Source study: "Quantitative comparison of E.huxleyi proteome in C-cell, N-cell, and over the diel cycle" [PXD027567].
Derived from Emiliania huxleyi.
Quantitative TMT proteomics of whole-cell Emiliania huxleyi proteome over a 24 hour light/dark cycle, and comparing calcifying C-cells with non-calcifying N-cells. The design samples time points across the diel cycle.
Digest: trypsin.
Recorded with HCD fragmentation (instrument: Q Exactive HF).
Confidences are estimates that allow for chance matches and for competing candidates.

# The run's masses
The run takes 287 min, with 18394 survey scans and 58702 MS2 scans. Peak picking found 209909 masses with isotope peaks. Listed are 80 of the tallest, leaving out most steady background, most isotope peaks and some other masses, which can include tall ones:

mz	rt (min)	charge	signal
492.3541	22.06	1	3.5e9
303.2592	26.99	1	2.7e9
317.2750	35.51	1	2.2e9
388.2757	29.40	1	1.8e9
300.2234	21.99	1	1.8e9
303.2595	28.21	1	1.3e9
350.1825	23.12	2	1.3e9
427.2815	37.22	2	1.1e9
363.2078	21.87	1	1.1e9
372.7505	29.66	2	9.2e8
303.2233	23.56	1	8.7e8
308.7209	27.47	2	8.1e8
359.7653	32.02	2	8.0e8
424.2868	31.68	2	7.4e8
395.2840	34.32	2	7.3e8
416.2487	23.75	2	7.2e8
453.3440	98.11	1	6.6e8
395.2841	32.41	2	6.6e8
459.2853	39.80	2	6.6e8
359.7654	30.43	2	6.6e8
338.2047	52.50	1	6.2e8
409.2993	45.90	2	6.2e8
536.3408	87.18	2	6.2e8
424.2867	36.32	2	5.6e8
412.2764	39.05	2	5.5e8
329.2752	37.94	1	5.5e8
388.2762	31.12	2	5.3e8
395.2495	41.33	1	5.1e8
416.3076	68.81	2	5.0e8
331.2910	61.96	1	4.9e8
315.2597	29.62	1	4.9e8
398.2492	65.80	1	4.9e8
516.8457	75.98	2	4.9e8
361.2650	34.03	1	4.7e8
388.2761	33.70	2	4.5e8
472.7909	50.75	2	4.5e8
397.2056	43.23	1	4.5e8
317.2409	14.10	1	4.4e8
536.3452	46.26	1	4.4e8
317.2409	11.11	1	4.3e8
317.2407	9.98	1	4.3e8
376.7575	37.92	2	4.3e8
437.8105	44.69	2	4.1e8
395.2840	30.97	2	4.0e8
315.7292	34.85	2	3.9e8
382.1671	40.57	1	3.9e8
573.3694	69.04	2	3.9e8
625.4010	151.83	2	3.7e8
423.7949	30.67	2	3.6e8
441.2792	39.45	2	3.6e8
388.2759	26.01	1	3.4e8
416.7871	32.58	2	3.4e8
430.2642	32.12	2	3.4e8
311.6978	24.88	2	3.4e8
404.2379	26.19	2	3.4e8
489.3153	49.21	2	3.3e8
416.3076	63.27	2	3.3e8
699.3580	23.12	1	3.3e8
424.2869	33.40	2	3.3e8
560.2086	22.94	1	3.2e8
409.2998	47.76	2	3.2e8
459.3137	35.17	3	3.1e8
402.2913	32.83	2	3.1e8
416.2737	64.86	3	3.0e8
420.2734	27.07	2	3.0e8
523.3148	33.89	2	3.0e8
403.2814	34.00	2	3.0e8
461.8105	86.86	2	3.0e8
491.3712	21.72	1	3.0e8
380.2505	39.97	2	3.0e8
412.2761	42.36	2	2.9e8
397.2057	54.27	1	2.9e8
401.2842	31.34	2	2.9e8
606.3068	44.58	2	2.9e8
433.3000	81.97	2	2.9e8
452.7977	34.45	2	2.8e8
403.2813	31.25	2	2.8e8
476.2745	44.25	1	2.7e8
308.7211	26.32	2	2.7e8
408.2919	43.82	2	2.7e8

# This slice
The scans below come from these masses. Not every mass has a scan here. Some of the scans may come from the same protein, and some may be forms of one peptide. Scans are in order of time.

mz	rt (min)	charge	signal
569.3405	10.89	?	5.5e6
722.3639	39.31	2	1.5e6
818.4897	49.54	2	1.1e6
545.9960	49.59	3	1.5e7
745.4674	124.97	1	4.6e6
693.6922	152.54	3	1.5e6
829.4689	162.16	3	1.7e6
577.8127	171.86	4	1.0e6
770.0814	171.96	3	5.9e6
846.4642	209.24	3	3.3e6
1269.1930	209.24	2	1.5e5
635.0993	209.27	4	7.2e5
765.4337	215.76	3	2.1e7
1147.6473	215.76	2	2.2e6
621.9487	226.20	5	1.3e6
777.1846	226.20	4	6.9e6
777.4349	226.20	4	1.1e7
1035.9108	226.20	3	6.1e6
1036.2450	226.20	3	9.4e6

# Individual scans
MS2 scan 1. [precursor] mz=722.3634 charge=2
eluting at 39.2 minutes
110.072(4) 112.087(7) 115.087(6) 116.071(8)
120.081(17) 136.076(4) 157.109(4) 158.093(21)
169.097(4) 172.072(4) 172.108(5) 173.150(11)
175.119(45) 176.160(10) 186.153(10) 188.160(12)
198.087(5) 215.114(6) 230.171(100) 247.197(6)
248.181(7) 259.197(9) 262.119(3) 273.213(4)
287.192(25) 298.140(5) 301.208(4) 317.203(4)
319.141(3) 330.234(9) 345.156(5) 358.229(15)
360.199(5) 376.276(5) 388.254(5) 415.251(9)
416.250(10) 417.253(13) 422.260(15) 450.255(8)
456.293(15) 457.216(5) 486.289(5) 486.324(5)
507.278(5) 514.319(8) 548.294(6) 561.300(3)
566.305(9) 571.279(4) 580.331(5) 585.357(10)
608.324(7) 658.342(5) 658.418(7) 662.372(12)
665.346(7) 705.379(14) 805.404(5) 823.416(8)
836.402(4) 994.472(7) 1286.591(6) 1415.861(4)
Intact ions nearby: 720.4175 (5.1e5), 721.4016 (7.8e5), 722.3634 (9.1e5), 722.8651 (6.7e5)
Peptide matches:
#1 (tmt)-GYGTGGTFNGAGR (0.99)
Protein: Tryptophan synthase beta chain-like PALP domain-containing protein (EHUX00137_LOCUS17614, A0A7S3SB86)
Fragment assignments:
112.087,imm R-NH3
120.081,imm F
136.076,imm Y
157.109,y1-H2O
158.093,y1-NH3
175.119,y1
215.114,y2-NH3
230.171,intact tag
259.197,a1
287.192,b1
319.141,int(FNG)
360.199,y4
422.260,a2
450.255,b2
457.216,y5-NH3
507.278,b3
580.331,a4
608.324,b4
665.346,b5
805.404,b7-H2O
823.416,b7
836.402,y9
994.472,y11

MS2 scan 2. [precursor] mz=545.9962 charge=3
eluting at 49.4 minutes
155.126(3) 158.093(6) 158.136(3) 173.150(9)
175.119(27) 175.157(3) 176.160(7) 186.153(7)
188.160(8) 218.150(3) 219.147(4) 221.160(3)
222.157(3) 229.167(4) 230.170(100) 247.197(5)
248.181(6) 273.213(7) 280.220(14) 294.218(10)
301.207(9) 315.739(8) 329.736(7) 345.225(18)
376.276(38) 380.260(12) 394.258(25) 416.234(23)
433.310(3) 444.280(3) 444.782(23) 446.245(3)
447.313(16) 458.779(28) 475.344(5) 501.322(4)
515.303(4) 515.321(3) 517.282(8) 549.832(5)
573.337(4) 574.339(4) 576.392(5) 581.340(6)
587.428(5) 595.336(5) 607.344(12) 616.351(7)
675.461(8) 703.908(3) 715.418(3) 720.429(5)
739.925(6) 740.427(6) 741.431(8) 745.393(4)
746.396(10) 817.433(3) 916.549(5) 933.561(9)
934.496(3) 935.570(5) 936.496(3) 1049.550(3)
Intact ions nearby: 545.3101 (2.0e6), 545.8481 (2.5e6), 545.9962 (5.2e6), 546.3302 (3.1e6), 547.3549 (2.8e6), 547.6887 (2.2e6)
Peptide matches:
#1 (tmt)-K(tmt)AEELC(cam)AK(tmt) (0.99)
Protein: Tryptophan synthase beta chain-like PALP domain-containing protein (EHUX00137_LOCUS17614, A0A7S3SB86)
Fragment assignments:
230.170,intact tag
294.218,b1(2+)
329.736,b2(2+)
376.276,y1
394.258,b3(2+)
416.234,y5-H2O(2+)
447.313,y2
458.779,b4(2+)
515.321,b5(2+)
587.428,b1
595.336,b6(2+)
607.344,y3
720.429,y4
916.549,b4
1049.550,y7
Another precursor seems to contribute: (tmt)-ATDLDAVR, charge 2, m/z 545.31; its peaks: y1 175.119, y3 345.225, b3 517.282, y5 573.337, b5 745.393

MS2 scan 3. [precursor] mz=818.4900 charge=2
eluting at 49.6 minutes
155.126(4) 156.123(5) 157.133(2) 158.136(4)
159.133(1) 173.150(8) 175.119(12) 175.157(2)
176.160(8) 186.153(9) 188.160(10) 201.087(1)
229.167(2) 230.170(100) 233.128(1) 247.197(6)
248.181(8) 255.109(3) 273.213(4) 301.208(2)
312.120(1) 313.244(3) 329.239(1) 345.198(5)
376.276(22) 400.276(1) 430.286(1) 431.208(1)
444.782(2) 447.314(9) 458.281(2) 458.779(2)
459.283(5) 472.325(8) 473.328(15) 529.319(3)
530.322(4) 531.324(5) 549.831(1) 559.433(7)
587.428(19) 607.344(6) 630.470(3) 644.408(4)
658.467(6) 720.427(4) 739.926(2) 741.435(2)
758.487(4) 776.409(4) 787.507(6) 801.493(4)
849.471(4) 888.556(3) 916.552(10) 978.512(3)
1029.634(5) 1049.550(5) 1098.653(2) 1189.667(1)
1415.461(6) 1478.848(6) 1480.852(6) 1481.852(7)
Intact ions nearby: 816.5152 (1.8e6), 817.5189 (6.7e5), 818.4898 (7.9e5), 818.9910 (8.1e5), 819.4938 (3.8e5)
The same neutral mass as scan 2, in a different charge state and at about the same time. The peaks in common include that scan's b1, b4, b4(2+), y1, y2, y3, y4 and y7.
Peptide matches:
#1 (tmt)-K(tmt)AEELC(cam)AK(tmt) (0.99)
Protein: Tryptophan synthase beta chain-like PALP domain-containing protein (EHUX00137_LOCUS17614, A0A7S3SB86)
Fragment assignments:
230.170,intact tag
376.276,y1
430.286,y2-NH3
447.314,y2
458.779,b4(2+)
559.433,a1
587.428,b1
607.344,y3
630.470,a2
658.467,b2
720.427,y4
787.507,b3
849.471,y5
888.556,a4
916.552,b4
978.512,y6
1029.634,b5
1049.550,y7
1189.667,b6

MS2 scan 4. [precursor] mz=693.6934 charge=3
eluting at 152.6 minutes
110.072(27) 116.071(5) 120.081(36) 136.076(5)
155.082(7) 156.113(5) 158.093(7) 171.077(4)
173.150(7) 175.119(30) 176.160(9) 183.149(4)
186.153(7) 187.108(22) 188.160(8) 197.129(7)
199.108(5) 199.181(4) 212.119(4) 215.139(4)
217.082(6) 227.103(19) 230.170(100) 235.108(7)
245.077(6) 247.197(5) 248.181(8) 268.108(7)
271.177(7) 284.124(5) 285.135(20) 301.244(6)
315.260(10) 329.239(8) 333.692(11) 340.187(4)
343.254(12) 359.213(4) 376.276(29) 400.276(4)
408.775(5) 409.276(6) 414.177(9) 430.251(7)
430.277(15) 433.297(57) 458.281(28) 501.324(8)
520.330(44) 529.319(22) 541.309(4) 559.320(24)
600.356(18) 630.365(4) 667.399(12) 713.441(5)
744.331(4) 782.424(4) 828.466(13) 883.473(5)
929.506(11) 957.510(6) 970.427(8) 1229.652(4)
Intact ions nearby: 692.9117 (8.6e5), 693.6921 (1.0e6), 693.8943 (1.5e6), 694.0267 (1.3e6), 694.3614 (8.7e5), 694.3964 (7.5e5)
Peptide matches:
#1 FHEATTGPEILTDFSGK(tmt) (0.99)
Protein: Tryptophan synthase beta chain-like PALP domain-containing protein (EHUX00137_LOCUS17614, A0A7S3SB86)
Fragment assignments:
110.072,imm H
120.081,imm F
230.170,intact tag
284.124,int(GPE)
285.135,b2
340.187,int(PEI)
376.276,y1
414.177,b3
433.297,y2
520.330,y3
667.399,y4
744.331,b7
782.424,y5
883.473,y6
970.427,b9

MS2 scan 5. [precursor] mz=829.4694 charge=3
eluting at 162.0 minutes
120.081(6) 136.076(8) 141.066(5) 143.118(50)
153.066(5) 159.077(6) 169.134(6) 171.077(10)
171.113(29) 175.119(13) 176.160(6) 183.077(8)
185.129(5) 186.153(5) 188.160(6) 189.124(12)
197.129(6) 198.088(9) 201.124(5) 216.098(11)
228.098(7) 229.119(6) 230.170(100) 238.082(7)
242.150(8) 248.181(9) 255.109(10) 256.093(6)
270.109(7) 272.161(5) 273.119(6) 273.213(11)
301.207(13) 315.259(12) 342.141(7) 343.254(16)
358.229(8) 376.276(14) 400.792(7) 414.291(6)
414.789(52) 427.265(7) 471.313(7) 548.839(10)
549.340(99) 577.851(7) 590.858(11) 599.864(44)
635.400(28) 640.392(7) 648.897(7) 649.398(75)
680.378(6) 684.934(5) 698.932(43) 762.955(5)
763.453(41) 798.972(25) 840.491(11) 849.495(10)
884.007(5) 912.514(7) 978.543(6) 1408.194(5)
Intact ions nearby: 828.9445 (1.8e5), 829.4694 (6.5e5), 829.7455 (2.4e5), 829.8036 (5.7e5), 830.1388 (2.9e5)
Peptide matches:
#1 (tmt)-GALK(tmt)PGDTVVEATSGNTGIAVA (0.98)
Protein: Tryptophan synthase beta chain-like PALP domain-containing protein (EHUX00137_LOCUS17614, A0A7S3SB86)
Fragment assignments:
141.066,int(TG-H2O)
159.077,int(TG)
171.113,y2-H2O
185.129,int(AL)
189.124,y2
198.088,int(NT-H2O)
201.124,int(TV)
216.098,int(NT)
229.119,int(VE)
230.170,intact tag
242.150,y3-H2O
255.109,int(GNT-H2O)
270.109,int(PGD)
272.161,int(TGI)
273.119,int(GNT)
358.229,b2
414.789,b4(2+)
471.313,b3
549.340,b7(2+)
590.858,b8-H2O(2+)
599.864,b8(2+)
640.392,b9-H2O(2+)
649.398,b9(2+)
698.932,b10(2+)
763.453,b11(2+)
798.972,b12(2+)
840.491,b13-H2O(2+)
849.495,b13(2+)
884.007,b14-H2O(2+)
912.514,b15-H2O(2+)
978.543,b16(2+)

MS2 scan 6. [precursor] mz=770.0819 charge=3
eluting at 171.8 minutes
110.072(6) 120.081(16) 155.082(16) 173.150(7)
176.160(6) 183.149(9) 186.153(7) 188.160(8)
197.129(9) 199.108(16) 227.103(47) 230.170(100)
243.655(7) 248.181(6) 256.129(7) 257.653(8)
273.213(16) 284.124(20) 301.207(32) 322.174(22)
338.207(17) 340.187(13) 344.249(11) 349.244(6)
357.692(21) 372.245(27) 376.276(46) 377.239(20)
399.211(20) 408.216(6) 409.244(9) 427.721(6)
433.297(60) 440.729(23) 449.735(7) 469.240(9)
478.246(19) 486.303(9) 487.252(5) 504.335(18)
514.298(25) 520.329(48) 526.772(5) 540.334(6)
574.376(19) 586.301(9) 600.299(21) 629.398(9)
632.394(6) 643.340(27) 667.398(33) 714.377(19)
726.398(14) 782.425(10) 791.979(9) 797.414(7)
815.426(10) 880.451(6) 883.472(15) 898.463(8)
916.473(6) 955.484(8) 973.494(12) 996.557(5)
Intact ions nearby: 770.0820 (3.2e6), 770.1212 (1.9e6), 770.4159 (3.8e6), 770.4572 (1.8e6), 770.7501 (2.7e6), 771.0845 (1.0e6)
Compared with scan 4, this peptide measures about 229.17 Da heavier. Shared peaks include scan 4's y1, y2, y3, y4, y5 and y6. Moved by the same mass: scan 4's b2 to 514.298, b3 to 643.340, b7 to 973.494.
Peptide matches:
#1 (tmt)-FHEATTGPEILTDFSGK(tmt) (0.99)
Protein: Tryptophan synthase beta chain-like PALP domain-containing protein (EHUX00137_LOCUS17614, A0A7S3SB86)
Fragment assignments:
110.072,imm H
120.081,imm F
155.082,int(GP)
199.108,int(PE-CO)
227.103,int(PE)
230.170,intact tag
256.129,int(TGP)
257.653,b2(2+)
284.124,int(GPE)
322.174,b3(2+)
340.187,int(PEI)
349.244,a1
357.692,b4(2+)
376.276,y1
377.239,b1
399.211,b5-H2O(2+)
408.216,b5(2+)
433.297,y2
449.735,b6-H2O(2+)
478.246,b7-H2O(2+)
486.303,a2
487.252,b7(2+)
514.298,b2
520.329,y3
526.772,b8-H2O(2+)
600.299,b9(2+)
643.340,b3
667.398,y4
714.377,b4
782.425,y5
797.414,b5-H2O
815.426,b5
883.472,y6
898.463,b6-H2O
916.473,b6
955.484,b7-H2O
973.494,b7
996.557,y7

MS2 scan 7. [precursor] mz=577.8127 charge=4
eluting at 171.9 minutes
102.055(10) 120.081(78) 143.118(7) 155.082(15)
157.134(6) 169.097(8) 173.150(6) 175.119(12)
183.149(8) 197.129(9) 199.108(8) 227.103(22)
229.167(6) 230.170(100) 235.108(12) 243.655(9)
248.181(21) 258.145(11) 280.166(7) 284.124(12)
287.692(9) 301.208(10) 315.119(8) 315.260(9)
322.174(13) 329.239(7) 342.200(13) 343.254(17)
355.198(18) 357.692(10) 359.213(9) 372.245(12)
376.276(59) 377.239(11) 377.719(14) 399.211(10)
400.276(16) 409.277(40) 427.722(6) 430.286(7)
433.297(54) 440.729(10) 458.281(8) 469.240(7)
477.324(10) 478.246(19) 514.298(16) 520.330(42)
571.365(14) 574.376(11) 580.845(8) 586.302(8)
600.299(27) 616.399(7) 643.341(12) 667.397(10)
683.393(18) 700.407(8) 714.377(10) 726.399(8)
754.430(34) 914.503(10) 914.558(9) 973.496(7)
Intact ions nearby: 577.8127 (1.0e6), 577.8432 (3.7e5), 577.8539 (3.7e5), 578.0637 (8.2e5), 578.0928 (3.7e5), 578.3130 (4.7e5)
The same neutral mass as scan 6, in a different charge state and at about the same time. Recurring here: scan 6's b4, b4(2+), b7, b9(2+), y1, y2, y3 and y4.
Peptide matches:
#1 (tmt)-FHEATTGPEILTDFSGK(tmt) (0.99)
Protein: Tryptophan synthase beta chain-like PALP domain-containing protein (EHUX00137_LOCUS17614, A0A7S3SB86)
Fragment assignments:
102.055,imm E
120.081,imm F
230.170,intact tag
284.124,int(GPE)
322.174,b3(2+)
357.692,b4(2+)
376.276,y1
377.239,b1
399.211,b5-H2O(2+)
433.297,y2
478.246,b7-H2O(2+)
514.298,b2
520.330,y3
600.299,b9(2+)
643.341,b3
667.397,y4
714.377,b4
973.496,b7

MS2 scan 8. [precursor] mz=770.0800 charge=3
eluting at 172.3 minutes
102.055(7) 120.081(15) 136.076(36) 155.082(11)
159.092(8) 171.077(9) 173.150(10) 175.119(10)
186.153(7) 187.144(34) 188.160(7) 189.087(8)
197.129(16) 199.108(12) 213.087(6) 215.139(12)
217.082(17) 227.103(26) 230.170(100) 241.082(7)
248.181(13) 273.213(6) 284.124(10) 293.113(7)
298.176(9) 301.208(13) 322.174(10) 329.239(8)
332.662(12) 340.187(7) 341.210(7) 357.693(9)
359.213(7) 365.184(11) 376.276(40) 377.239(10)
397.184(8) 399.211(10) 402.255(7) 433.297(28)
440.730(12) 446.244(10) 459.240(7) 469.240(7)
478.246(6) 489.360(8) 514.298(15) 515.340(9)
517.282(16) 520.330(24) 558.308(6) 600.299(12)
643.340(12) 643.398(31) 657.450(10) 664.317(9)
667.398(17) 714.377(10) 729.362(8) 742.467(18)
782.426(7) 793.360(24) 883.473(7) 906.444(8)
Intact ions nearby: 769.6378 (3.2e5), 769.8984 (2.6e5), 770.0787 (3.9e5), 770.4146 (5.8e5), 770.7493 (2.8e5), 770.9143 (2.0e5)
The same neutral mass as scan 7, in a different charge state and at about the same time. The peaks in common include scan 7's b3(2+), b4, b4(2+), b9(2+), y1, y2, y3 and y4.
Peptide matches:
#1 (tmt)-FHEATTGPEILTDFSGK(tmt) (0.99)
Protein: Tryptophan synthase beta chain-like PALP domain-containing protein (EHUX00137_LOCUS17614, A0A7S3SB86)
Fragment assignments:
102.055,imm E
120.081,imm F
230.170,intact tag
284.124,int(GPE)
322.174,b3(2+)
340.187,int(PEI)
357.693,b4(2+)
376.276,y1
377.239,b1
399.211,b5-H2O(2+)
433.297,y2
478.246,b7-H2O(2+)
514.298,b2
520.330,y3
600.299,b9(2+)
643.340,b3
667.398,y4
714.377,b4
782.426,y5
883.473,y6

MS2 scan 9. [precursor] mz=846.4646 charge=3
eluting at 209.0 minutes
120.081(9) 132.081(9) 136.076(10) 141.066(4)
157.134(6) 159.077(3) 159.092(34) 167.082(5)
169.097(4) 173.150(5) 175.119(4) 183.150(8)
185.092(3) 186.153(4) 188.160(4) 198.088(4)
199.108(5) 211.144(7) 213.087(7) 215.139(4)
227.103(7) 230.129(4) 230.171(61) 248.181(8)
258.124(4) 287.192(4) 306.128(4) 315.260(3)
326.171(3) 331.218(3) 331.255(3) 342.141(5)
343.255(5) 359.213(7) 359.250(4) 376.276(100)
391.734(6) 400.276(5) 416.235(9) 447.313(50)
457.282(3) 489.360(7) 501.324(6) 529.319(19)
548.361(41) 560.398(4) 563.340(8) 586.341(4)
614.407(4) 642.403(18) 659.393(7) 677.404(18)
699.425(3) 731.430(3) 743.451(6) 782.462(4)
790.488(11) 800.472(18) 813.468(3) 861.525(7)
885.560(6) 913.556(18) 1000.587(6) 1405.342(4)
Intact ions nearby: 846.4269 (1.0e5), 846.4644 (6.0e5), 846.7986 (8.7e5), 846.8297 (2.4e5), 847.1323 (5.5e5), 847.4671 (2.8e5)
Peptide matches:
#1 (tmt)-EGLLTGISGGGTM(ox)WAALETAK(tmt) (0.99)
Protein: Tryptophan synthase beta chain-like PALP domain-containing protein (EHUX00137_LOCUS17614, A0A7S3SB86)
Fragment assignments:
141.066,int(TG-H2O)
159.077,int(TG)
159.092,imm W
215.139,int(LT)
230.129,int(WA-CO)
230.171,intact tag
258.124,int(WA)
331.218,a1
359.213,b1
359.250,y1-NH3
376.276,y1
416.235,b2
447.313,y2
501.324,a3
529.319,b3
548.361,y3
614.407,a4
642.403,b4
659.393,y4-H2O
677.404,y4
743.451,b5
782.462,b6-H2O
790.488,y5
800.472,b6
861.525,y6
885.560,a7
913.556,b7
1000.587,b8

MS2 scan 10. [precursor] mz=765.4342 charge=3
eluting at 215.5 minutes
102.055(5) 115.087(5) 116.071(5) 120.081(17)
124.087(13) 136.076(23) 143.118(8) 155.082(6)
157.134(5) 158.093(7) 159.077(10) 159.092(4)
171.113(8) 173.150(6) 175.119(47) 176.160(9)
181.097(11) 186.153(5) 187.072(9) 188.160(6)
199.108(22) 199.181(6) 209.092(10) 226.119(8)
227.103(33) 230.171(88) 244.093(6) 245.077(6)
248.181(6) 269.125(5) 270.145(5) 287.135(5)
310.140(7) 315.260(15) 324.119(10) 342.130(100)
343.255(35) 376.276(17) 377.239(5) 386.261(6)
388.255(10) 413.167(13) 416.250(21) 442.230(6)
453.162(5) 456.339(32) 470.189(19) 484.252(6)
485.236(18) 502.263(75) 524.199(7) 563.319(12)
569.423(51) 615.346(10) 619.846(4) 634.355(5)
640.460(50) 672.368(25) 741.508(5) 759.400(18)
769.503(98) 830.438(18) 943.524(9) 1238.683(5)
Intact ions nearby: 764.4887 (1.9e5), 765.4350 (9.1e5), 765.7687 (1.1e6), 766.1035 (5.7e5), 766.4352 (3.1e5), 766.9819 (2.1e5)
Peptide matches:
#1 (tmt)-IILAEPEDAGLLASGIPTER (0.99)
Protein: Tryptophan synthase beta chain-like PALP domain-containing protein (EHUX00137_LOCUS17614, A0A7S3SB86)
Fragment assignments:
102.055,imm E
143.118,int(GL-CO)
158.093,y1-NH3
159.077,int(AS)
171.113,int(GL)
175.119,y1
181.097,int(PT-H2O)
187.072,int(DA)
199.108,int(PT)
209.092,int(EP-H2O)
227.103,int(EP)
230.171,intact tag
244.093,int(DAG)
245.077,int(ED)
287.135,y2-NH3
315.260,a1
324.119,int(PED-H2O)
342.130,int(PED)
343.255,b1
413.167,int(PEDA)
456.339,b2
470.189,int(PEDAG)
484.252,y4-H2O
485.236,y4-NH3
502.263,y4
569.423,b3
615.346,y5
640.460,b4
672.368,y6
741.508,a5
759.400,y7
769.503,b5
830.438,y8
943.524,y9
1238.683,b10

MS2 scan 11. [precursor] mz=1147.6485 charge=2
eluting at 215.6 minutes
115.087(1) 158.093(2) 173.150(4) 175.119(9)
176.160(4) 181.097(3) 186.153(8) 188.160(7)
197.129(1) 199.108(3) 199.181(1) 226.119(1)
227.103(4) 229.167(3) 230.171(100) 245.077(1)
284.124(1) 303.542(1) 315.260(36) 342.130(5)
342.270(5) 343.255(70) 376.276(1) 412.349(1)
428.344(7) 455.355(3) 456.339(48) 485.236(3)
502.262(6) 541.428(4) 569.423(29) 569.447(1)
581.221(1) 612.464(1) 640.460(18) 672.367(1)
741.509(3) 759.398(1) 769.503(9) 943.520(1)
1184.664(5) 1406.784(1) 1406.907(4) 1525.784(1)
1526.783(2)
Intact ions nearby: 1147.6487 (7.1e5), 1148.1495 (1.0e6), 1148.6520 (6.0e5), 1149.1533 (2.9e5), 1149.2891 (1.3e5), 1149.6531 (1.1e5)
Same neutral mass as scan 10, in a different charge state and at about the same time. Shared peaks include that scan's b3, b4, b5, y1, y4, y6, y7 and y9.
Peptide matches:
#1 (tmt)-IILAEPEDAGLLASGIPTER (0.99)
Protein: Tryptophan synthase beta chain-like PALP domain-containing protein (EHUX00137_LOCUS17614, A0A7S3SB86)
Fragment assignments:
158.093,y1-NH3
175.119,y1
181.097,int(PT-H2O)
199.108,int(PT)
227.103,int(EP)
230.171,intact tag
245.077,int(ED)
315.260,a1
342.130,int(PED)
343.255,b1
428.344,a2
456.339,b2
485.236,y4-NH3
502.262,y4
541.428,a3
569.423,b3
612.464,a4
640.460,b4
672.367,y6
741.509,a5
759.398,y7
769.503,b5
943.520,y9
1184.664,y12
1525.784,y15
1526.783,y15 isotope

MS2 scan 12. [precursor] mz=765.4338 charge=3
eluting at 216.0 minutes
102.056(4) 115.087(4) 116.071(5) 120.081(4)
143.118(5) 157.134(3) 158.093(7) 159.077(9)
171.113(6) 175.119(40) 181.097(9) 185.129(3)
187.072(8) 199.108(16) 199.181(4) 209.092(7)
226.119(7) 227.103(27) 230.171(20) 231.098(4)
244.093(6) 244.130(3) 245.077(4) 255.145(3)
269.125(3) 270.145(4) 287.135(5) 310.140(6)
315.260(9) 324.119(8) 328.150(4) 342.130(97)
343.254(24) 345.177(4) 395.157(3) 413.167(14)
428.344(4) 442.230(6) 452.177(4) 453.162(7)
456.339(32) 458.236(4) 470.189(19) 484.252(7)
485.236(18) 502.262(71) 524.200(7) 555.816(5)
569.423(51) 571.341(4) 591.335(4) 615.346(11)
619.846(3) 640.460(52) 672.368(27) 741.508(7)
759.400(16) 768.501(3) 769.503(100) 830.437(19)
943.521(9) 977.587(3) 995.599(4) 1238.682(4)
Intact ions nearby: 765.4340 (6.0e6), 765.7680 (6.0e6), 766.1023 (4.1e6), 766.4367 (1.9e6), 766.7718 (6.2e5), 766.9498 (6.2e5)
The same precursor as scan 10. The peaks in common include scan 10's b10, y1, y4, y5, y6, y7, y8 and y9.
Peptide matches:
#1 (tmt)-IILAEPEDAGLLASGIPTER (0.99)
Protein: Tryptophan synthase beta chain-like PALP domain-containing protein (EHUX00137_LOCUS17614, A0A7S3SB86)
Fragment assignments:
102.056,imm E
143.118,int(GL-CO)
157.134,int(LA-CO)
158.093,y1-NH3
159.077,int(AS)
171.113,int(GL)
175.119,y1
181.097,int(PT-H2O)
185.129,int(LA)
187.072,int(DA)
199.108,int(PT)
209.092,int(EP-H2O)
227.103,int(EP)
230.171,intact tag
231.098,int(TE)
244.093,int(DAG)
245.077,int(ED)
287.135,y2-NH3
310.140,int(PTE-H2O)
315.260,a1
324.119,int(PED-H2O)
328.150,int(PTE)
342.130,int(PED)
343.254,b1
413.167,int(PEDA)
428.344,a2
456.339,b2
470.189,int(PEDAG)
484.252,y4-H2O
485.236,y4-NH3
502.262,y4
569.423,b3
615.346,y5
640.460,b4
672.368,y6
741.508,a5
759.400,y7
769.503,b5
830.437,y8
943.521,y9
977.587,b7-H2O
995.599,b7
1238.682,b10

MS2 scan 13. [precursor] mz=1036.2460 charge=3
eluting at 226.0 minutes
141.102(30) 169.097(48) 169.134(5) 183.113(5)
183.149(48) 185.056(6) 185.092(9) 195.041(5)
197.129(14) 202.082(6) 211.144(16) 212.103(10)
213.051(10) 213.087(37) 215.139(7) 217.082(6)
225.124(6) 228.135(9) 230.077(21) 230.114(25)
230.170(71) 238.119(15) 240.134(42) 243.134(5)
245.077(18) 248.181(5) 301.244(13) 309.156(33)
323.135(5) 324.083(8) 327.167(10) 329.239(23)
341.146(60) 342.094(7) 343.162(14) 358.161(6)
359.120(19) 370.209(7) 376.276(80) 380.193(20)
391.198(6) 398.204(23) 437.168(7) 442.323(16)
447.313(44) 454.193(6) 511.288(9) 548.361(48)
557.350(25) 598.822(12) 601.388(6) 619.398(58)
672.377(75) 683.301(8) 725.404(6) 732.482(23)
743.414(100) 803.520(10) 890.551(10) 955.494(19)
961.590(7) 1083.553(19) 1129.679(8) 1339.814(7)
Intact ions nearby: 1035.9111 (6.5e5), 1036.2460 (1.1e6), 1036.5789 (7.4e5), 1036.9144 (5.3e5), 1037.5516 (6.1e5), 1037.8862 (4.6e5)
Peptide matches:
#1 (tmt)-VLDDAPDQLNDELVPIPAASAIATAK(tmt) with an M+1 precursor (0.99)
Protein: Tryptophan synthase beta chain-like PALP domain-containing protein (EHUX00137_LOCUS17614, A0A7S3SB86)
Fragment assignments:
141.102,int(AP-CO)
169.097,int(AP)
169.134,int(VP-CO)
183.149,int(PI-CO)
185.092,int(PD-CO)
197.129,int(VP)
202.082,int(ND-CO)
211.144,int(PI)
212.103,int(AAS-H2O)
213.087,int(PD)
215.139,int(EL-CO)
217.082,int(DE-CO)
225.124,int(EL-H2O)
228.135,int(LN)
230.077,int(ND)
230.114,int(AAS)
230.170,intact tag
240.134,int(PAA)
243.134,int(EL)
245.077,int(DE)
301.244,a1
327.167,int(PAAS)
329.239,b1
341.146,int(PDQ)
343.162,int(LND)
358.161,int(DEL)
359.120,int(NDE)
376.276,y1
398.204,int(PAASA)
442.323,b2
447.313,y2
511.288,int(PAASAI)
548.361,y3
557.350,b3
601.388,y4-H2O
619.398,y4
672.377,b4
683.301,int(PDQLND)
725.404,b5-H2O
732.482,y5
743.414,b5
803.520,y6
890.551,y7
955.494,b7
961.590,y8
1083.553,b8
1129.679,y10
1339.814,y12

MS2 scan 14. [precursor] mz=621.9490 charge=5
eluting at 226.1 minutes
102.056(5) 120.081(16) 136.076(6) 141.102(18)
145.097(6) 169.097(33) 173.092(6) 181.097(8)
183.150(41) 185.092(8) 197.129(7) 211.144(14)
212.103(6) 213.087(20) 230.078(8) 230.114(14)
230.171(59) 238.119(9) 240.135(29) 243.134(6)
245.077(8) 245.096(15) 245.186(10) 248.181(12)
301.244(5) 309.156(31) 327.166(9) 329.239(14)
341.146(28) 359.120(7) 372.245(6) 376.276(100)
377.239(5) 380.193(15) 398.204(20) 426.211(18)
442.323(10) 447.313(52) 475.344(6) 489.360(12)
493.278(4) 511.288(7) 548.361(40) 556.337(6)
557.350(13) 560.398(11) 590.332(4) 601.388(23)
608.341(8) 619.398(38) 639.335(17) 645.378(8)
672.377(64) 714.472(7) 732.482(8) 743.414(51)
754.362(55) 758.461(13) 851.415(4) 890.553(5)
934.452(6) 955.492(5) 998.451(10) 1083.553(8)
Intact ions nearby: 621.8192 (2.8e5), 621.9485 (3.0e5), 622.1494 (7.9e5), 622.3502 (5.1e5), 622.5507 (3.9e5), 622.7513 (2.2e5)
Peptide matches:
#1 (tmt)-VLDDAPDQLNDELVPIPAASAIATAK(tmt) (0.99)
Protein: Tryptophan synthase beta chain-like PALP domain-containing protein (EHUX00137_LOCUS17614, A0A7S3SB86)
Fragment assignments:
102.056,imm E
141.102,int(AP-CO)
145.097,int(AT-CO)
169.097,int(AP)
173.092,int(AT)
183.150,int(PI-CO)
185.092,int(PD-CO)
197.129,int(VP)
211.144,int(PI)
212.103,int(AAS-H2O)
213.087,int(PD)
230.078,int(ND)
230.114,int(AAS)
230.171,intact tag
240.135,int(PAA)
243.134,int(EL)
245.077,int(DE)
301.244,a1
327.166,int(PAAS)
329.239,b1
341.146,int(PDQ)
359.120,int(NDE)
376.276,y1
398.204,int(PAASA)
442.323,b2
447.313,y2
511.288,int(PAASAI)
548.361,y3
556.337,y10-H2O(2+)
557.350,b3
601.388,y4-H2O
619.398,y4
672.377,b4
714.472,y5-H2O
732.482,y5
743.414,b5
890.553,y7
955.492,b7
1083.553,b8

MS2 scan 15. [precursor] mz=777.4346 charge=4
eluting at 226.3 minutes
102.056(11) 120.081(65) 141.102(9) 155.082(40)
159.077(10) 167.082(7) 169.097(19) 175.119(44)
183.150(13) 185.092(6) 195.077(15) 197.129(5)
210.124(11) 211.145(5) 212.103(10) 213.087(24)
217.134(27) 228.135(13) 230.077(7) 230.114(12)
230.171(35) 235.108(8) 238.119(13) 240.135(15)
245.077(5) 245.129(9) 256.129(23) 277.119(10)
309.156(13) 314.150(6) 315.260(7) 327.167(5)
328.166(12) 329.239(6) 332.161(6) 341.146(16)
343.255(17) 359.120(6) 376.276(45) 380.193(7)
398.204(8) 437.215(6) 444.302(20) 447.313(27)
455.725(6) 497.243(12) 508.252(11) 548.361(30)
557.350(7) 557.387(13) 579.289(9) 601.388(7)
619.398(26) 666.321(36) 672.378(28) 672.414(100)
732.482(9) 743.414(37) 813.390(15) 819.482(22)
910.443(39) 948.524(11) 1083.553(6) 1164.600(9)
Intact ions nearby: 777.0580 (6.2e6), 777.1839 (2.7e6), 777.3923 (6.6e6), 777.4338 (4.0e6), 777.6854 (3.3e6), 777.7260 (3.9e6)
Peptide matches:
#1 (tmt)-VLDDAPDQLNDELVPIPAASAIATAK(tmt) with an M+1 precursor (0.90)
Protein: Tryptophan synthase beta chain-like PALP domain-containing protein (EHUX00137_LOCUS17614, A0A7S3SB86)
Fragment assignments:
102.056,imm E
212.103,int(AAS-H2O)
230.114,int(AAS)
230.171,intact tag
240.135,int(PAA)
327.167,int(PAAS)
329.239,b1
341.146,int(PDQ)
359.120,int(NDE)
376.276,y1
398.204,int(PAASA)
447.313,y2
548.361,y3
557.350,b3
601.388,y4-H2O
619.398,y4
672.378,b4
732.482,y5
743.414,b5
1083.553,b8

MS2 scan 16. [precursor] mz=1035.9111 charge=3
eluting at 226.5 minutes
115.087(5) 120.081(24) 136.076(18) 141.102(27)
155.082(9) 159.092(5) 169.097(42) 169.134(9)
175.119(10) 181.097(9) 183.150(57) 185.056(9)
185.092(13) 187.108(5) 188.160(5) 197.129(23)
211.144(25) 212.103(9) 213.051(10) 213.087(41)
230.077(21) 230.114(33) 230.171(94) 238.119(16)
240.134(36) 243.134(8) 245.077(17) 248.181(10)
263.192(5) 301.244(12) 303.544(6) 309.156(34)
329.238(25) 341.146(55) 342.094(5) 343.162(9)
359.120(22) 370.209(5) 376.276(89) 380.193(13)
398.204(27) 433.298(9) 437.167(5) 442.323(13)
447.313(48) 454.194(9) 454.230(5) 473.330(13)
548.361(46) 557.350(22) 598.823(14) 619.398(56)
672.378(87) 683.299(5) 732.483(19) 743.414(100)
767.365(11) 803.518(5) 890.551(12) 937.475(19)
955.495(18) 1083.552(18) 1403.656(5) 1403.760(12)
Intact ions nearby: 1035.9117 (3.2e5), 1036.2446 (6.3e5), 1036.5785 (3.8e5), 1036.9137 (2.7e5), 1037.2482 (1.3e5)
Same neutral mass as scan 14, at another charge and at about the same time. Recurring here: that scan's b7, b8, y1, y2, y3, y4, y5 and y7.
Peptide matches:
#1 (tmt)-VLDDAPDQLNDELVPIPAASAIATAK(tmt) (0.99)
Protein: Tryptophan synthase beta chain-like PALP domain-containing protein (EHUX00137_LOCUS17614, A0A7S3SB86)
Fragment assignments:
141.102,int(AP-CO)
169.097,int(AP)
169.134,int(VP-CO)
183.150,int(PI-CO)
185.092,int(PD-CO)
197.129,int(VP)
211.144,int(PI)
212.103,int(AAS-H2O)
213.087,int(PD)
230.077,int(ND)
230.114,int(AAS)
230.171,intact tag
240.134,int(PAA)
243.134,int(EL)
245.077,int(DE)
301.244,a1
329.238,b1
341.146,int(PDQ)
343.162,int(LND)
359.120,int(NDE)
376.276,y1
398.204,int(PAASA)
442.323,b2
447.313,y2
454.230,int(PDQL)
548.361,y3
557.350,b3
619.398,y4
672.378,b4
683.299,int(PDQLND)
732.483,y5
743.414,b5
803.518,y6
890.551,y7
937.475,b7-H2O
955.495,b7
1083.552,b8

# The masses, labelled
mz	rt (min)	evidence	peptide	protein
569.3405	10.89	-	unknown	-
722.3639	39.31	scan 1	(tmt)-GYGTGGTFNGAGR	Tryptophan synthase beta chain-like PALP domain-containing protein (A0A7S3SB86)
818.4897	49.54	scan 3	(tmt)-K(tmt)AEELC(cam)AK(tmt)	Tryptophan synthase beta chain-like PALP domain-containing protein (A0A7S3SB86)
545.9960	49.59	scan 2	(tmt)-K(tmt)AEELC(cam)AK(tmt)	Tryptophan synthase beta chain-like PALP domain-containing protein (A0A7S3SB86)
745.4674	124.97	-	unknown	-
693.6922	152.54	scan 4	FHEATTGPEILTDFSGK(tmt)	Tryptophan synthase beta chain-like PALP domain-containing protein (A0A7S3SB86)
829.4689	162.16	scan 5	(tmt)-GALK(tmt)PGDTVVEATSGNTGIAVA	Tryptophan synthase beta chain-like PALP domain-containing protein (A0A7S3SB86)
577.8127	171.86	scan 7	(tmt)-FHEATTGPEILTDFSGK(tmt)	Tryptophan synthase beta chain-like PALP domain-containing protein (A0A7S3SB86)
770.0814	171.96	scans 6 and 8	(tmt)-FHEATTGPEILTDFSGK(tmt)	Tryptophan synthase beta chain-like PALP domain-containing protein (A0A7S3SB86)
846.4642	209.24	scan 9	(tmt)-EGLLTGISGGGTM(ox)WAALETAK(tmt)	Tryptophan synthase beta chain-like PALP domain-containing protein (A0A7S3SB86)
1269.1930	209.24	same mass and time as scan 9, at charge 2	(tmt)-EGLLTGISGGGTM(ox)WAALETAK(tmt)	Tryptophan synthase beta chain-like PALP domain-containing protein (A0A7S3SB86)
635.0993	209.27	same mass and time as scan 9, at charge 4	(tmt)-EGLLTGISGGGTM(ox)WAALETAK(tmt)	Tryptophan synthase beta chain-like PALP domain-containing protein (A0A7S3SB86)
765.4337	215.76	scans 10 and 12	(tmt)-IILAEPEDAGLLASGIPTER	Tryptophan synthase beta chain-like PALP domain-containing protein (A0A7S3SB86)
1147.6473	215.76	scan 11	(tmt)-IILAEPEDAGLLASGIPTER	Tryptophan synthase beta chain-like PALP domain-containing protein (A0A7S3SB86)
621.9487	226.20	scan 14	(tmt)-VLDDAPDQLNDELVPIPAASAIATAK(tmt)	Tryptophan synthase beta chain-like PALP domain-containing protein (A0A7S3SB86)
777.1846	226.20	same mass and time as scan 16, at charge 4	(tmt)-VLDDAPDQLNDELVPIPAASAIATAK(tmt)	Tryptophan synthase beta chain-like PALP domain-containing protein (A0A7S3SB86)
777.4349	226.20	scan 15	(tmt)-VLDDAPDQLNDELVPIPAASAIATAK(tmt) with an M+1 precursor	Tryptophan synthase beta chain-like PALP domain-containing protein (A0A7S3SB86)
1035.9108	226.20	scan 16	(tmt)-VLDDAPDQLNDELVPIPAASAIATAK(tmt)	Tryptophan synthase beta chain-like PALP domain-containing protein (A0A7S3SB86)
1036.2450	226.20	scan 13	(tmt)-VLDDAPDQLNDELVPIPAASAIATAK(tmt) with an M+1 precursor	Tryptophan synthase beta chain-like PALP domain-containing protein (A0A7S3SB86)

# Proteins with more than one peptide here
- Scans 1, 2, 3, 4, 5, 6, 7, 8, 9, 10, 11, 12, 13, 14, 15 and 16: 7 peptides of Tryptophan synthase beta chain-like PALP domain-containing protein (EHUX00137_LOCUS17614, A0A7S3SB86). These scans cover residues 99-120, 168-175, 192-208, 216-228, 239-258, 287-312 and 318-338 of its 396 residues.